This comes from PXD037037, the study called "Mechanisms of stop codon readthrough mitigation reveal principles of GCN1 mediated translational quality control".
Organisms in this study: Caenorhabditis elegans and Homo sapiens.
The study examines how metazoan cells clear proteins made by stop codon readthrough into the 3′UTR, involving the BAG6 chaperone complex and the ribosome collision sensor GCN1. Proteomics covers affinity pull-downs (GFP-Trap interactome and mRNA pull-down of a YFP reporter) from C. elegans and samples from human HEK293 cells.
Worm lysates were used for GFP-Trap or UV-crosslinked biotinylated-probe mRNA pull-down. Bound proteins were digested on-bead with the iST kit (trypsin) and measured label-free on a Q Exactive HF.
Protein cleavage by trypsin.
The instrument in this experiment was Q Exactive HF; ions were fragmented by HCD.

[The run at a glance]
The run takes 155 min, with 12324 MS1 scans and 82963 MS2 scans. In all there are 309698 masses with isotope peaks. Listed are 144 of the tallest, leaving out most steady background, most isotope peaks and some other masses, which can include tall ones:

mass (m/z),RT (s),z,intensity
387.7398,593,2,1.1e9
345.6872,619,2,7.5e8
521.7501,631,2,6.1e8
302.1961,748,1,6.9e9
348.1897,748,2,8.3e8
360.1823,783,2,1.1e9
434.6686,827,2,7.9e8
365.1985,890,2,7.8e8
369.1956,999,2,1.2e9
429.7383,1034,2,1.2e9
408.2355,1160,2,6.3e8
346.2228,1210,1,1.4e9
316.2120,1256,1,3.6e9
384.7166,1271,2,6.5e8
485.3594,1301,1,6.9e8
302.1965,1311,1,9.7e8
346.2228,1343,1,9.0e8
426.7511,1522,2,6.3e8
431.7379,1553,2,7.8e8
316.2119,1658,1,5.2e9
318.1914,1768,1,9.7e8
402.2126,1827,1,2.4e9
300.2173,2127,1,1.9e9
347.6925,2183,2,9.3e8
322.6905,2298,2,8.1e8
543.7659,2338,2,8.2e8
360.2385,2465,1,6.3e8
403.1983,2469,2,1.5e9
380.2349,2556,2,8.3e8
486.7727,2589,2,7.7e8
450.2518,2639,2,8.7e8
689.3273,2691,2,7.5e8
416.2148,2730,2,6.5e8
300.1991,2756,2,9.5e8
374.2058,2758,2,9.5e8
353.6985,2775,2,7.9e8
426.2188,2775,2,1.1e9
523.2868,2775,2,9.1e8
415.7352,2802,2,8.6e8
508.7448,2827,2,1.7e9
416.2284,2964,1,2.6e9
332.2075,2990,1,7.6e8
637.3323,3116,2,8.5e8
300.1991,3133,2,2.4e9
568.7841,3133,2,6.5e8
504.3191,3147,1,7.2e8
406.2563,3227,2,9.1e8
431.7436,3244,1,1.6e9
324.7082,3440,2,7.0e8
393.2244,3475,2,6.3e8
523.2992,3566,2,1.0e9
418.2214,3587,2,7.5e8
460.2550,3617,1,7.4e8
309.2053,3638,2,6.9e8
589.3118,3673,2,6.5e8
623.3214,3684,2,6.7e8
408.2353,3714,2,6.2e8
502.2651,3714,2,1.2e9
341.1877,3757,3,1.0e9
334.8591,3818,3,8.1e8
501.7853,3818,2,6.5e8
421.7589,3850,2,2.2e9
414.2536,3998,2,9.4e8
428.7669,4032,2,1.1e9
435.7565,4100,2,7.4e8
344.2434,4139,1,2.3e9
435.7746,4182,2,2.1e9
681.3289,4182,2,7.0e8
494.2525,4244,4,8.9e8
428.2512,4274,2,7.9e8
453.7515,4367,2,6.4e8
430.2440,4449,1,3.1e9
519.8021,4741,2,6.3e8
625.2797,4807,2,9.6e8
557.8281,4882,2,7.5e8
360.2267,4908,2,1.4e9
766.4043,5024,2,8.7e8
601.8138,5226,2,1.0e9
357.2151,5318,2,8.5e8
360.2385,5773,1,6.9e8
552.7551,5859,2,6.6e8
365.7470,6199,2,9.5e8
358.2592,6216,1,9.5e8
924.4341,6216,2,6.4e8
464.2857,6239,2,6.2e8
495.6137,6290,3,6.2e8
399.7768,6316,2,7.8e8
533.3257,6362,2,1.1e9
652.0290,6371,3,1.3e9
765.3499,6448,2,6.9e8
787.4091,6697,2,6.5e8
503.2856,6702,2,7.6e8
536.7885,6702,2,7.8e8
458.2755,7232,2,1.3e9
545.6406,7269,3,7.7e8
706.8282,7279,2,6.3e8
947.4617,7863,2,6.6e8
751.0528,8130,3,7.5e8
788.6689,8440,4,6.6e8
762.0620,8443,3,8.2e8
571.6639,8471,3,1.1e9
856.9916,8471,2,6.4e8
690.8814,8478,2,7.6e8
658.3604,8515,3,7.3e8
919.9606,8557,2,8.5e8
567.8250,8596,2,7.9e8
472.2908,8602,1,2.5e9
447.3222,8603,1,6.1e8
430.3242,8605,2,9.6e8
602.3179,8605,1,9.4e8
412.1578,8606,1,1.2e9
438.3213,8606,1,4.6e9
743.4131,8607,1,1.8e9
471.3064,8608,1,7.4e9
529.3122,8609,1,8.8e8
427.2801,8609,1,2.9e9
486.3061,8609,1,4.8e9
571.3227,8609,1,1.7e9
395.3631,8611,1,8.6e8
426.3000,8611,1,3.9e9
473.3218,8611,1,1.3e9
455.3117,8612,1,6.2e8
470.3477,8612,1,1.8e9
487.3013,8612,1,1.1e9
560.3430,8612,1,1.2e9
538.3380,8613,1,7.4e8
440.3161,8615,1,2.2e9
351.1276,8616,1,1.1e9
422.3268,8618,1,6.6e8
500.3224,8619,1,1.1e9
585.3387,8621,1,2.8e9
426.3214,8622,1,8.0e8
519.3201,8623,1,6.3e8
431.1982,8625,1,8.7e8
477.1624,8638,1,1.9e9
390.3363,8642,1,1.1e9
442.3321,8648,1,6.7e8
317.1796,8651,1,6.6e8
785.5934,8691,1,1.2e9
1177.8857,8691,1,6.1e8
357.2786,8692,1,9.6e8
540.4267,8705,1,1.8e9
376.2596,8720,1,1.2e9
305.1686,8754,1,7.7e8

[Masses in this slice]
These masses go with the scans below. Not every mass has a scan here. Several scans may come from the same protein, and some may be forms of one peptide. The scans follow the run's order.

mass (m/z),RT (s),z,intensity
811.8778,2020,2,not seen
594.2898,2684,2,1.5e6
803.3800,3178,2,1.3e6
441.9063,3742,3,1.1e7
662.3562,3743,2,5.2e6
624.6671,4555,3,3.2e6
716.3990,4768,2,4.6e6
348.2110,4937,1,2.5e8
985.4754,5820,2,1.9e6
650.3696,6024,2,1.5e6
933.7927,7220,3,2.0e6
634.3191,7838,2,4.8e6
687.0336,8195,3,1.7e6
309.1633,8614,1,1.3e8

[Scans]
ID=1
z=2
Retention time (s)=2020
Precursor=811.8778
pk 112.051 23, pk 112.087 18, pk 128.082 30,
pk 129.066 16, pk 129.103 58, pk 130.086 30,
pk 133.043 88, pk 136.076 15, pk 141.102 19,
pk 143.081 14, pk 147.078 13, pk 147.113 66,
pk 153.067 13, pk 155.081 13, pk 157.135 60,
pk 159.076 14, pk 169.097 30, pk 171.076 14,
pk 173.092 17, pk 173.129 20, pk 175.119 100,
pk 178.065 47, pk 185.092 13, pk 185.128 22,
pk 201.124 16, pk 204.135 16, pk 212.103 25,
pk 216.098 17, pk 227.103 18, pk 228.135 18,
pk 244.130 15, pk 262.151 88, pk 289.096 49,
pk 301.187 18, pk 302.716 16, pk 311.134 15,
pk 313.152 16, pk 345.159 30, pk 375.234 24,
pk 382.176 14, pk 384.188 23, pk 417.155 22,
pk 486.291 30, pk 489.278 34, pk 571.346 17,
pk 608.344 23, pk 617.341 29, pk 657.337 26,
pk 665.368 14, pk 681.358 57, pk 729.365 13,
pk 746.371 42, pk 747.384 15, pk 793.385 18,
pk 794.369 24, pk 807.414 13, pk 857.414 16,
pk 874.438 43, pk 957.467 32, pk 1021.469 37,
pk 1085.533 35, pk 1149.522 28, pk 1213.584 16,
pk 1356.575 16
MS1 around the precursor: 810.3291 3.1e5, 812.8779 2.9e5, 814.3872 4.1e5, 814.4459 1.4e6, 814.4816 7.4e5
Peak annotations: y1 +R 175.119, y2 +S 262.151, y3 +I 375.234, y4 +N 489.278, y5 +Q 617.341, y7 +QE 874.438, y8 +M[+15.9949] 1021.469, y9 +Q 1149.522, b2 +AI 185.128, b3 +C[+57.0215] 345.159, y7-NH3 857.414, y9-CH4SO 1085.533, y10-CH4SO 1213.584, a2 157.135, internal C[+57.0215]QQ 417.155, immonium R-NH3 112.087, immonium C(cam) 133.043
Peptide: AIC[+57.0215]QQM[+15.9949]QEQNISR as its M+1 isotope (secure)

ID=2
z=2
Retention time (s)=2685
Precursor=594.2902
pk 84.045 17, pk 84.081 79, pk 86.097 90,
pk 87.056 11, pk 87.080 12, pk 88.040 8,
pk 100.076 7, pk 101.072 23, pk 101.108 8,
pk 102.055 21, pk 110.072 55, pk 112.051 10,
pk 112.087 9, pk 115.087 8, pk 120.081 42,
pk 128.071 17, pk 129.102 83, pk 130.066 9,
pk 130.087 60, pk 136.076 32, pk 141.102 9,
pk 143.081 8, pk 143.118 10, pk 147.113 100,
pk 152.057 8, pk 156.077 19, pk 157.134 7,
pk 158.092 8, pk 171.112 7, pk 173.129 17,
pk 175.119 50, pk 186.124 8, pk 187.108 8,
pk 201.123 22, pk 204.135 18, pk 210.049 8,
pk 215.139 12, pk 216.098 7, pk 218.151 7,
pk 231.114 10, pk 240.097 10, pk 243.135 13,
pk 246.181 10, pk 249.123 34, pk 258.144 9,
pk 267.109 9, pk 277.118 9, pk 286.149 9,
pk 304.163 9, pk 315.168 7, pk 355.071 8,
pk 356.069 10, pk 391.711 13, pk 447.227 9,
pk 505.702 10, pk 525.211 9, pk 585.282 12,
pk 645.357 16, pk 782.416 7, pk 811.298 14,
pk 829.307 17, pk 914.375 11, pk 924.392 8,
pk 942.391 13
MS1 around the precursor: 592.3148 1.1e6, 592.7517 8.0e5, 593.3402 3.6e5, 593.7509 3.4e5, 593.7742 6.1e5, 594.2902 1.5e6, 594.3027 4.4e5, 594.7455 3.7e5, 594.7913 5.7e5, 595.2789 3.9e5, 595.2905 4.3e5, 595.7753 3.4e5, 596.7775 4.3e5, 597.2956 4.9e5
Peak annotations: y1 +K 147.113, y2 +V 246.181, y6 645.357, y7 +H 782.416, y7 2+ 391.711, b2 +EF 277.118, b7 829.307, b8 +L 942.391, y1-H2O 129.102, y1-NH3 130.087, y8-H2O 2+ 447.227, b4-H2O 525.211, b7-H2O 811.298, b8-H2O 924.392, a1 102.055, a2 249.123, prec-H2O 2+ 585.282, internal EH 267.109, immonium E-H2O 84.045, immonium K-NH3 84.081, immonium L/I 86.097, immonium N 87.056, immonium K 101.108, immonium H 110.072, immonium F 120.081
Peptide: EFEHN[+0.9840]GNLVK (uncertain); alternatively EFEHNGN[+0.9840]LVK (outside chance)

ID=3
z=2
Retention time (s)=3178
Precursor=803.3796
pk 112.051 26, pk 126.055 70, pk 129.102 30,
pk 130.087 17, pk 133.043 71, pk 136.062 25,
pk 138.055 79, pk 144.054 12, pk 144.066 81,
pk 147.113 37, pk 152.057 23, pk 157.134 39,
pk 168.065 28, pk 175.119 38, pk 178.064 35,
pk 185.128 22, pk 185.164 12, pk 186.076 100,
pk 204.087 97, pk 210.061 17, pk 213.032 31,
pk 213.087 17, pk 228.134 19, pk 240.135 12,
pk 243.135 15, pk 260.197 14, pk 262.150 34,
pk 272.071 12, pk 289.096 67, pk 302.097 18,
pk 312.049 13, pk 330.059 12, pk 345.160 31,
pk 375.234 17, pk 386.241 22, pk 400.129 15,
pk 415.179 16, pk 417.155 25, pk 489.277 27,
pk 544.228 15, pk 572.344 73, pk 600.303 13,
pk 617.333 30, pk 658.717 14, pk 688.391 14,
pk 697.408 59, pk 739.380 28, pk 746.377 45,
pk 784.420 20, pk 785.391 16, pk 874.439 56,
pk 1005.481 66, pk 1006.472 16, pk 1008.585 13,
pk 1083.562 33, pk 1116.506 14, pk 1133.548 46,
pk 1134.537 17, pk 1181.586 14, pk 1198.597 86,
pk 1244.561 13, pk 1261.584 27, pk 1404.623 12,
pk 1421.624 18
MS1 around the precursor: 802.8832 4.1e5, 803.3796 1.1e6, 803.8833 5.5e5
Peak annotations: y1 +R 175.119, y2 +S 262.150, y3 +I 375.234, y4 +N 489.277, y5 +Q 617.333, y6 +E 746.377, y7 +Q 874.439, y8 +M 1005.481, y9 +Q 1133.548, y10 +Q 1261.584, y11 +C[+57.0215] 1421.624, b2 +AI 185.128, b3 +C[+57.0215] 345.160, y5-NH3 600.303, y9-NH3 1116.506, y10-NH3 1244.561, a2 157.134, internal C[+57.0215]QQ 417.155, immonium C(cam) 133.043
Peptide: AIC[+57.0215]QQMQEQNISR (secure)

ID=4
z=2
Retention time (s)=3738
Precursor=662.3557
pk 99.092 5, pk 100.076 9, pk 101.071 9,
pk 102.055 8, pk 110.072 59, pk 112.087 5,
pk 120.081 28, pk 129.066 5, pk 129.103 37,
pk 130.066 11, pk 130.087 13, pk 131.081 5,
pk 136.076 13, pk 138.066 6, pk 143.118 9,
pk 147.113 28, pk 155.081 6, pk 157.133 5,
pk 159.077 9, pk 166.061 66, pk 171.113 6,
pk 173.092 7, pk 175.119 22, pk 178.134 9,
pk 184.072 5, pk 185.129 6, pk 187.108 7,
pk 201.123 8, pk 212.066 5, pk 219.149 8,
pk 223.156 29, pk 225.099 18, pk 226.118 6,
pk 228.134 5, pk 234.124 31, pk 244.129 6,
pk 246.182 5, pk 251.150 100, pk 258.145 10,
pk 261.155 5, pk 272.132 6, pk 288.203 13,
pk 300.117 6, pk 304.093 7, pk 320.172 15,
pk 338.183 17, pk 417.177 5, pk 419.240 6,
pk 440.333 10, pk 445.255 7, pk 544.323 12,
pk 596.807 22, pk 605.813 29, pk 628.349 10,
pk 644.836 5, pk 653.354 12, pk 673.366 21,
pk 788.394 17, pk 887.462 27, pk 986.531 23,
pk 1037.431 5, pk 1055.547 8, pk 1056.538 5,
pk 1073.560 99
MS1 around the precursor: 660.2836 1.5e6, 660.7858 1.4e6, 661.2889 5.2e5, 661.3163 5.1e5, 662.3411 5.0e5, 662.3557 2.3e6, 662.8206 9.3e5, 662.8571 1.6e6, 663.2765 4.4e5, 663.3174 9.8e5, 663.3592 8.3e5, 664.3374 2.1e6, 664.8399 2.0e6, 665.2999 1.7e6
Peak annotations: y1 +R 175.119, y4 +GVN 445.255, y5 +V 544.323, y6 +E 673.366, y7 +D 788.394, y8 +V 887.462, y9 +V 986.531, y10 +S 1073.560, y11 2+ +H 605.813, b2 +IH 251.150, b3 +S 338.183, y10-H2O 1055.547, y10-NH3 1056.538, y11-H2O 2+ 596.807, b3-H2O 320.172, b4-H2O 419.240, a2 223.156, prec-H2O 2+ 653.354, internal SV 187.108, internal HS 225.099, immonium E 102.055, immonium H 110.072, immonium R-NH3 112.087
Peptide: IHSVVDEVGVNR (secure)

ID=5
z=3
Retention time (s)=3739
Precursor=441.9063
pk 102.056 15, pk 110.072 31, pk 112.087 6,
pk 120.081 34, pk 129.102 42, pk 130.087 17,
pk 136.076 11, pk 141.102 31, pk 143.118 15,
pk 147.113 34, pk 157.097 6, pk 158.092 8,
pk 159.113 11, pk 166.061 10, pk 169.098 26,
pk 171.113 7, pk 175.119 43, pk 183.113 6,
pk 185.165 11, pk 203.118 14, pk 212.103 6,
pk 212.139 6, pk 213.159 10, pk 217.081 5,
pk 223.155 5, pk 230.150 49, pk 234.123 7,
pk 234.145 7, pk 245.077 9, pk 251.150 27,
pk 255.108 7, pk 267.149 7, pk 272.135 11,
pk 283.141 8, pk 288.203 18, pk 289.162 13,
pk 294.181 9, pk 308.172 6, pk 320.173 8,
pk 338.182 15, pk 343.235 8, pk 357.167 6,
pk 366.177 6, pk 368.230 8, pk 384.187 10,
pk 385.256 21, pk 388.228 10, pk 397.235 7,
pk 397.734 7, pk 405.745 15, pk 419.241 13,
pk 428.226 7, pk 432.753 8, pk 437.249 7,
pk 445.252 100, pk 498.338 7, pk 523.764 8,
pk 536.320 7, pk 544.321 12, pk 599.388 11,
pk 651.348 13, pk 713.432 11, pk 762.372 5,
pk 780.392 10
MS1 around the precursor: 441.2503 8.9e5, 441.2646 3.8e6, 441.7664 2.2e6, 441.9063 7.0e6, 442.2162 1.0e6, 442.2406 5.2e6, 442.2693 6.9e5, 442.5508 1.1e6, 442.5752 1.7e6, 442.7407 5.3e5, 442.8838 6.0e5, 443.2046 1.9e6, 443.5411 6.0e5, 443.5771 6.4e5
The same neutral mass as scan 4, in a different charge state and at about the same time. The peaks in common include scan 4's b2, b3, y1, y4 and y5.
Peak annotations: y1 +R 175.119, y2 +N 289.162, y3 +V 388.228, y4 +G 445.252, y5 +V 544.321, b2 +IH 251.150, b3 +S 338.182, b4 +V 437.249, b5 +V 536.320, b6 +D 651.348, b7 +E 780.392, y1-NH3 158.092, y2-NH3 272.135, y4-NH3 428.226, b3-H2O 320.173, b4-H2O 419.241, b7-H2O 762.372, a2 223.155, immonium E 102.056, immonium H 110.072, immonium R-NH3 112.087
Peptide: IHSVVDEVGVNR (secure)

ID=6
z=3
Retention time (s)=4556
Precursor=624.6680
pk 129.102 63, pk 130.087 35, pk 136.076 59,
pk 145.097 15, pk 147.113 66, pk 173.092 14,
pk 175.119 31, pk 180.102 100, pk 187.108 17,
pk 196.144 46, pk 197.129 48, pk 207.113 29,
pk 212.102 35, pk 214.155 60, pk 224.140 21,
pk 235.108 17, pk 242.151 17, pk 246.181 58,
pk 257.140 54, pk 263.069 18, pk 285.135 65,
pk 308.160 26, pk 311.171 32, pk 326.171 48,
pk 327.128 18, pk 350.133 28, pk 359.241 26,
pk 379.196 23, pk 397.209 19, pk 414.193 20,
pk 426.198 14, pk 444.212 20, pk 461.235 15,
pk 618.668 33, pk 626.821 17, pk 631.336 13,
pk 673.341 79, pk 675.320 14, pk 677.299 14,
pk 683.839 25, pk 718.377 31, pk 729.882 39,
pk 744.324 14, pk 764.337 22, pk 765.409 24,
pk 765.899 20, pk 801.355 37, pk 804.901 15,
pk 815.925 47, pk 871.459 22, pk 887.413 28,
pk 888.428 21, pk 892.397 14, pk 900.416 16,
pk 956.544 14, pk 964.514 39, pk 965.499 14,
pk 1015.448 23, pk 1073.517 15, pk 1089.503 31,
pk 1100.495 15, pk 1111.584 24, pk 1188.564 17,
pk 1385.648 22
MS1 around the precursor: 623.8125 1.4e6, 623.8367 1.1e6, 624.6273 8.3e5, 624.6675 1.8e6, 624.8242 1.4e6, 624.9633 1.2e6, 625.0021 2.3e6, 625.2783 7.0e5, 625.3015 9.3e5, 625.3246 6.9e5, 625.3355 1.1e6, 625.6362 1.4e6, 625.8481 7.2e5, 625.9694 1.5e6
Peak annotations: y1 +K 147.113, y2 +V 246.181, y13 2+ 673.341, y14 2+ +L 729.882, y15 2+ +A 765.409, y16 2+ +T 815.925, b2 +QL 242.151, y1-H2O 129.102, y1-NH3 130.087, b2-H2O 224.140, b3-NH3 326.171, b4-NH3 397.209, b13-H2O 2+ 626.821, b14-H2O 2+ 683.839, b16-H2O 2+ 804.901, a2 214.155, prec-H2O 3+ 618.668
Peptide: QLTALGSRPSGSDNLEVK (probable)

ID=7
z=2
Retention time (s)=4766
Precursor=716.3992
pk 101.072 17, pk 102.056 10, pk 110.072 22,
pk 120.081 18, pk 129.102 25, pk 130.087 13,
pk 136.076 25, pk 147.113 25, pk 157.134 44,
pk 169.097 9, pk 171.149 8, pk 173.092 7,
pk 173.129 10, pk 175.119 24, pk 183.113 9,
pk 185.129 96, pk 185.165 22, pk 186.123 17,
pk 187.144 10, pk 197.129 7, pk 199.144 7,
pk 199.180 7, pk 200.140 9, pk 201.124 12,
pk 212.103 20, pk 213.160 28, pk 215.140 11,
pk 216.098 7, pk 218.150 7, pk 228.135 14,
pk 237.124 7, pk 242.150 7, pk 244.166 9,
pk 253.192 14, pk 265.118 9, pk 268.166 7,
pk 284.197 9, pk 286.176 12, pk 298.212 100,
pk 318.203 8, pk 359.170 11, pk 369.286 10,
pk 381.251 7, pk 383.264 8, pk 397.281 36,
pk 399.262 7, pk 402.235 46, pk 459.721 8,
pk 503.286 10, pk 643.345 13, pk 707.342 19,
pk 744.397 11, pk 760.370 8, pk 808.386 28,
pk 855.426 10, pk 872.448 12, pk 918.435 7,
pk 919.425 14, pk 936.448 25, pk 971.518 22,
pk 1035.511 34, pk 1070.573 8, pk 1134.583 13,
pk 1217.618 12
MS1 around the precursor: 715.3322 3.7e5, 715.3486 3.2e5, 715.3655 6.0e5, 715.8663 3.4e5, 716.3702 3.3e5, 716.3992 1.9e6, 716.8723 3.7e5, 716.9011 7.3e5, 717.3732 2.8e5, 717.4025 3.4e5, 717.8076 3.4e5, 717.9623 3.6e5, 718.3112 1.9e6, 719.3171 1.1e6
Peak annotations: y1 +K 147.113, y2 +A 218.150, y4 +PS 402.235, y5 +T 503.286, y7 +GM[+15.9949] 707.342, y8 +T 808.386, y9 +Q 936.448, y10 +V 1035.511, y11 +V 1134.583, b2 +AI 185.129, b3 +I 298.212, b4 +V 397.281, y1-H2O 129.102, y1-NH3 130.087, y2-H2O 200.140, y2-NH3 201.124, y7-CH4SO 643.345, y9-CH4SO 872.448, y9-H2O 918.435, y9-NH3 919.425, y9-H2O 2+ 459.721, y10-CH4SO 971.518, a2 157.134, a4 369.286, internal VV-CO 171.149, internal IV-CO 185.165, internal VV 199.144, internal IV 213.160, internal VQ 228.135, immonium Q 101.072
Peptide: AIIVVQTGM[+15.9949]TPSAK (secure)

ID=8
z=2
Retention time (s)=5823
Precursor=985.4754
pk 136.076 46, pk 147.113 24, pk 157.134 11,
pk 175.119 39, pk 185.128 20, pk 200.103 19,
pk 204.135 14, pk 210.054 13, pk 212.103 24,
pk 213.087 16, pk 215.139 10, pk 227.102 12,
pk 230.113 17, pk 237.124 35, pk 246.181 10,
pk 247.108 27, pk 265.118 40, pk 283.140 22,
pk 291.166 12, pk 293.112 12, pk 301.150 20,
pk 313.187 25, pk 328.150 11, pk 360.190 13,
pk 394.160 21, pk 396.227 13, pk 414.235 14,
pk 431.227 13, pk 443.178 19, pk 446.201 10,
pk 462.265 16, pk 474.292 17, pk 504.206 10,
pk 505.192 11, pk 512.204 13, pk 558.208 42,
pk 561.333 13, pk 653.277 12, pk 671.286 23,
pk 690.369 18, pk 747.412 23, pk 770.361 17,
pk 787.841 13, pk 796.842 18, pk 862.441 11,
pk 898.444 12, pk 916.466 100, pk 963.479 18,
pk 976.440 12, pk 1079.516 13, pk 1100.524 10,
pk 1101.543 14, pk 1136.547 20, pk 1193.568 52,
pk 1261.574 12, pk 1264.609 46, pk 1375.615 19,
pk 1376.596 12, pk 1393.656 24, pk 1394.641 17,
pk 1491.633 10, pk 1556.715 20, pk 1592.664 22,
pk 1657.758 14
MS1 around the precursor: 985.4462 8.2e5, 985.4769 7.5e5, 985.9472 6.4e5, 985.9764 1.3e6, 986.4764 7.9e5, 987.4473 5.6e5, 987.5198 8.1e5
Peak annotations: y1 +K 147.113, y2 +V 246.181, y4 +DL 474.292, y6 +TD 690.369, y8 +PE 916.466, y9 +Y 1079.516, y10 +G 1136.547, y11 +G 1193.568, y12 +A 1264.609, y13 +E 1393.656, y14 +Y 1556.715, y15 +T 1657.758, b2 +IA 185.128, b3 +Q 313.187, b4 +T 414.235, y8-H2O 898.444, b4-H2O 396.227, a2 157.134, internal AQ 200.103, internal QT-H2O 212.103, internal PE 227.102, internal QT 230.113, internal AQT-H2O 283.140, internal YE 293.112, internal AQT 301.150, internal PET 328.150, internal TYE 394.160, internal PETD 443.178, internal PETDD 558.208, internal PETDDL 671.286, immonium Y 136.076
Peptide: IAQTYEAGGYPETDDLVK (secure)
Looks chimeric with: YTITDDC[+57.0215]HTDWVSTVR [z=2] - y1 175.119, b2 265.118, y4 462.265, y5 561.333, y6 747.412, y7 862.441, y11 1375.615

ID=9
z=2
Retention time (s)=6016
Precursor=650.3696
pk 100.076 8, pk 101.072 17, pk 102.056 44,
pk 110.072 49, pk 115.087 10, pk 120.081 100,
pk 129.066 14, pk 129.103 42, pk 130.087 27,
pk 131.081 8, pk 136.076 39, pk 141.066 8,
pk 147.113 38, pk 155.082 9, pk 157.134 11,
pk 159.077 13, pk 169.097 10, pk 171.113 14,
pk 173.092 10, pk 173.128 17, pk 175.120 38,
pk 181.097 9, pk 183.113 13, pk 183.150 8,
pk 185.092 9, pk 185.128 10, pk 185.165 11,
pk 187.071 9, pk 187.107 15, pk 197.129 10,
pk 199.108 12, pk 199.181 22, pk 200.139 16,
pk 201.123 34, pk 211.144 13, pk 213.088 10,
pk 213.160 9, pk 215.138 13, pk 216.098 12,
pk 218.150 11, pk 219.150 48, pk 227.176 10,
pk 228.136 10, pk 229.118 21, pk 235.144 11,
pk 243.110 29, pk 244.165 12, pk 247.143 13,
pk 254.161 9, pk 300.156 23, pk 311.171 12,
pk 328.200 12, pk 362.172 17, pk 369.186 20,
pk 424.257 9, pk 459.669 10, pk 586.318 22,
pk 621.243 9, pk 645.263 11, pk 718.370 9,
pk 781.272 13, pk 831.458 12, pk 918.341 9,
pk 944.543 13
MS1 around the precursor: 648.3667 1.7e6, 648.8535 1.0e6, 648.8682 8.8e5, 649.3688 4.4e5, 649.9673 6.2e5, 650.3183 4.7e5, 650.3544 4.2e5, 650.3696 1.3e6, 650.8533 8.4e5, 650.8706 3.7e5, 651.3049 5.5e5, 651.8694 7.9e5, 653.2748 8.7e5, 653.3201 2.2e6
Peak annotations: y1 +K 147.113, y2 +A 218.150, y7 718.370, y8 +L 831.458, y9 +L 944.543, b2 +AG 129.066, b3 +N 243.110, y1-H2O 129.103, y1-NH3 130.087, y2-H2O 200.139, y2-NH3 201.123, y6-H2O 586.318, a2 101.072
Peptide: AGNILLNTDGIAK (secure)

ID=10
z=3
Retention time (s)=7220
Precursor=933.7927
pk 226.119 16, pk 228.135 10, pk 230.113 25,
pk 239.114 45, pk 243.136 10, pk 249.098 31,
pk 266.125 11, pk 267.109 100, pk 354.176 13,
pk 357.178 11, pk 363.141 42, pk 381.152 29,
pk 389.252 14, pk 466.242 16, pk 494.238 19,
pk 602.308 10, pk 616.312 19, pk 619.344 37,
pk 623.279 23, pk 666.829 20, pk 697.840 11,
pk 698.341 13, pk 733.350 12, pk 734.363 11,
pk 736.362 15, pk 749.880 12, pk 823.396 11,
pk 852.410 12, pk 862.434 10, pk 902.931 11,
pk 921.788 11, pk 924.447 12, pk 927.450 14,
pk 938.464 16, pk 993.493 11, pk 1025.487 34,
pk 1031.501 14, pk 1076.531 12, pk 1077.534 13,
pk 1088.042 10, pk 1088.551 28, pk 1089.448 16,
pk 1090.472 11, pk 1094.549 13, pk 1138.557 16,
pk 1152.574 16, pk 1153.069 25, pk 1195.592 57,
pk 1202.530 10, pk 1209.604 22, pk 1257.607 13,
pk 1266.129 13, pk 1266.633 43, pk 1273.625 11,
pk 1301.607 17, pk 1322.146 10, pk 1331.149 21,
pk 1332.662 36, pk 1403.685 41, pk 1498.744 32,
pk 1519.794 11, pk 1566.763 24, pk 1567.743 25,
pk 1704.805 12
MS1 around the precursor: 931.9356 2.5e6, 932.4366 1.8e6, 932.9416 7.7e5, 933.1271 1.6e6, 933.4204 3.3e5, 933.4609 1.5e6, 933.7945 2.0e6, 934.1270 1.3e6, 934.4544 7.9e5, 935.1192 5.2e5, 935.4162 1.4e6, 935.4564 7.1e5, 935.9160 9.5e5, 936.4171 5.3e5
Peak annotations: y3 +TLR 389.252, y5 +TE 619.344, y6 +D 734.363, y7 +Q 862.434, y8 +Y 1025.487, y9 +I 1138.557, y10 +G 1195.592, y11 +H 1332.662, y11 2+ 666.829, y12 +A 1403.685, y13 +Y 1566.763, y14 2+ +H 852.410, y15 2+ +T 902.931, y16 2+ +A 938.464, y18 2+ +SV 1031.501, y19 2+ +L 1088.042, y20 2+ +E 1152.574, y22 2+ +NI 1266.129, b2 +HE 267.109, b3 +N 381.152, b4 +I 494.238, b5 +E 623.279, b6 +L 736.362, b7 +S 823.396, b9 +VA 993.493, b10 +T 1094.549, b11 2+ +H 616.312, b12 2+ +Y 697.840, b13 2+ +A 733.350, y5-NH3 602.308, y22-NH3 2+ 1257.607, y23-NH3 2+ 1322.146, b2-H2O 249.098, b3-H2O 363.141, b10-H2O 1076.531, b10-NH3 1077.534, a2 239.114, a4 466.242, prec-NH3 3+ 927.450, internal NI 228.135, internal IE 243.136, internal AHG 266.125, internal ENI 357.178, b12 2+ isotope 698.341, y19 2+ isotope 1088.551, y20 2+ isotope 1153.069, y22 2+ isotope 1266.633
Peptide: HENIELSVATHYAHGIYQDTETLR as its M+2 isotope (secure)

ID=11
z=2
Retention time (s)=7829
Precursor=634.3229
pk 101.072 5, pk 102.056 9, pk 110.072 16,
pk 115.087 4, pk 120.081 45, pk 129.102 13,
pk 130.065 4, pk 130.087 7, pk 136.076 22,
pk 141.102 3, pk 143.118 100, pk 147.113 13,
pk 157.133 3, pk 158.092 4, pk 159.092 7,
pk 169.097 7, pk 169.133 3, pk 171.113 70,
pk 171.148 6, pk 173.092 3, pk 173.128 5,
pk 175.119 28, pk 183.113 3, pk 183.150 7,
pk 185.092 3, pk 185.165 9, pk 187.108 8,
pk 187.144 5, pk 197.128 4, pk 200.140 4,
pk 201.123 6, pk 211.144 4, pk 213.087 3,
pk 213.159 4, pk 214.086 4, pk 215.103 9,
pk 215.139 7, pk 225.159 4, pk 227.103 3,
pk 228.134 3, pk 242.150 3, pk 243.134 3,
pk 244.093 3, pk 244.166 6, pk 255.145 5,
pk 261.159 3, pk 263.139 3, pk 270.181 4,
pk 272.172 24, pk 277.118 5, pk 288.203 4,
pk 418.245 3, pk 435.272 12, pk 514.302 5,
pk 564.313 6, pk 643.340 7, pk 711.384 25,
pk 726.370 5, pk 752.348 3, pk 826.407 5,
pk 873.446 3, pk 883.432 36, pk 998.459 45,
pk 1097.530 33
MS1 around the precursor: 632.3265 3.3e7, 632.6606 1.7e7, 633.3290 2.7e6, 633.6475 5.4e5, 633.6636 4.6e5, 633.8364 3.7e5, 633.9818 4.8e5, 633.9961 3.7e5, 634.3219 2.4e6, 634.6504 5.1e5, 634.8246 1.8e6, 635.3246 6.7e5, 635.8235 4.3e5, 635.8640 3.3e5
Peak annotations: y1 +R 175.119, y2 +L 288.203, y3 +F 435.272, y4 +E 564.313, y5 +F 711.384, y6 +D 826.407, y7 +G 883.432, y8 +D 998.459, y9 +V 1097.530, b2 +AV 171.113, b3 +V 270.181, y1-NH3 158.092, y3-NH3 418.245, a2 143.118, internal VD-CO 187.108, internal VD 215.103, internal FL 261.159, internal FE 277.118, immonium E 102.056, immonium F 120.081
Peptide: AVVDGDFEFLR (secure)

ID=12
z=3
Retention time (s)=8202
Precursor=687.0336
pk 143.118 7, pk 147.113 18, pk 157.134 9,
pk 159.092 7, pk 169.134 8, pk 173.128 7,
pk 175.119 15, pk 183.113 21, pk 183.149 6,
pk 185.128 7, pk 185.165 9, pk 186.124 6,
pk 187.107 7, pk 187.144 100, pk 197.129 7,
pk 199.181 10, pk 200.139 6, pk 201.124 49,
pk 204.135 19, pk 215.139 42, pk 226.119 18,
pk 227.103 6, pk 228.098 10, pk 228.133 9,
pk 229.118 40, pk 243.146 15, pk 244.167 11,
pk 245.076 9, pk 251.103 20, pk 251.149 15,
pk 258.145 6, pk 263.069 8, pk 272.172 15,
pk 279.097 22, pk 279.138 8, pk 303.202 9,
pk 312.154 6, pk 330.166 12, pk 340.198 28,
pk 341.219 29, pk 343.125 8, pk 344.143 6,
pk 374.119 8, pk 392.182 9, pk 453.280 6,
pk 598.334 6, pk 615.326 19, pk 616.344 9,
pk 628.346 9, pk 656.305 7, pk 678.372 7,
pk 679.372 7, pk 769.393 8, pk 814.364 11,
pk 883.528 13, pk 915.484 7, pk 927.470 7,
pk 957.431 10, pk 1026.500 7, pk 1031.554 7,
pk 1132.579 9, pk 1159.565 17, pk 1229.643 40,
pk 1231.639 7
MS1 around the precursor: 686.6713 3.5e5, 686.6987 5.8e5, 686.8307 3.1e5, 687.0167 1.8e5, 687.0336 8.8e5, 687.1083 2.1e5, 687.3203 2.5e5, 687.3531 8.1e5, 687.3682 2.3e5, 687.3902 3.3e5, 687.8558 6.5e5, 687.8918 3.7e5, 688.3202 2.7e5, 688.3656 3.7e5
Peak annotations: y1 +K 147.113, y2 +G 204.135, y3 +V 303.202, y10 1132.579, y11 +P 1229.643, y11 2+ 615.326, y12 2+ +K 679.372, y17 2+ 915.484, b2 +LD 229.118, y2-H2O 186.124, y2-NH3 187.107, a2 201.124, internal NKP 340.198, internal LNKP 453.280
Peptide: LDSSALNKPPEEVFDIVGK as its M+1 isotope (probable)

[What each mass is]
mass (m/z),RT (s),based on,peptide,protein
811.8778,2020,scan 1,AIC[+57.0215]QQM[+15.9949]QEQNISR as its M+1 isotope,rpb-5
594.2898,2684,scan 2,EFEHN[+0.9840]GNLVK (site uncertain),lact-4
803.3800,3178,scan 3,AIC[+57.0215]QQMQEQNISR,rpb-5
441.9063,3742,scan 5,IHSVVDEVGVNR,B0495.7
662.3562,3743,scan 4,IHSVVDEVGVNR,B0495.7
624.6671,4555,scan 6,QLTALGSRPSGSDNLEVK,B0495.7
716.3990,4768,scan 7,AIIVVQTGM[+15.9949]TPSAK,rpb-5
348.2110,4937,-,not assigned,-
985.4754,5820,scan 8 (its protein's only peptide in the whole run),IAQTYEAGGYPETDDLVK,PLD phosphodiesterase domain-containing protein (H2KZ05) (rests on one peptide)
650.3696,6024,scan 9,AGNILLNTDGIAK,cst-1
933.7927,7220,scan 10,HENIELSVATHYAHGIYQDTETLR as its M+2 isotope,B0495.7
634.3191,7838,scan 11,AVVDGDFEFLR,cst-1
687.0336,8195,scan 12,LDSSALNKPPEEVFDIVGK as its M+1 isotope,cst-1
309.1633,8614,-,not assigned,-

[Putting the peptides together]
- Scans 1, 3 and 7: 2 peptides of DNA-directed RNA polymerases I, II, and III subunit RPABC1 (rpb-5, Q9N5K2). These scans cover residues 90-116 of its 211 residues.
- Scans 4, 5, 6 and 10: 3 peptides of Putative endoplasmic reticulum metallopeptidase 1-A (B0495.7, Q09216). These scans cover residues 84-101, 113-124 and 834-857 of its 895 residues.
- Scans 9, 11 and 12: 3 peptides of Serine/threonine-protein kinase cst-1 (cst-1, Q9NB31). These scans cover residues 22-40, 157-169 and 440-450 of its 497 residues.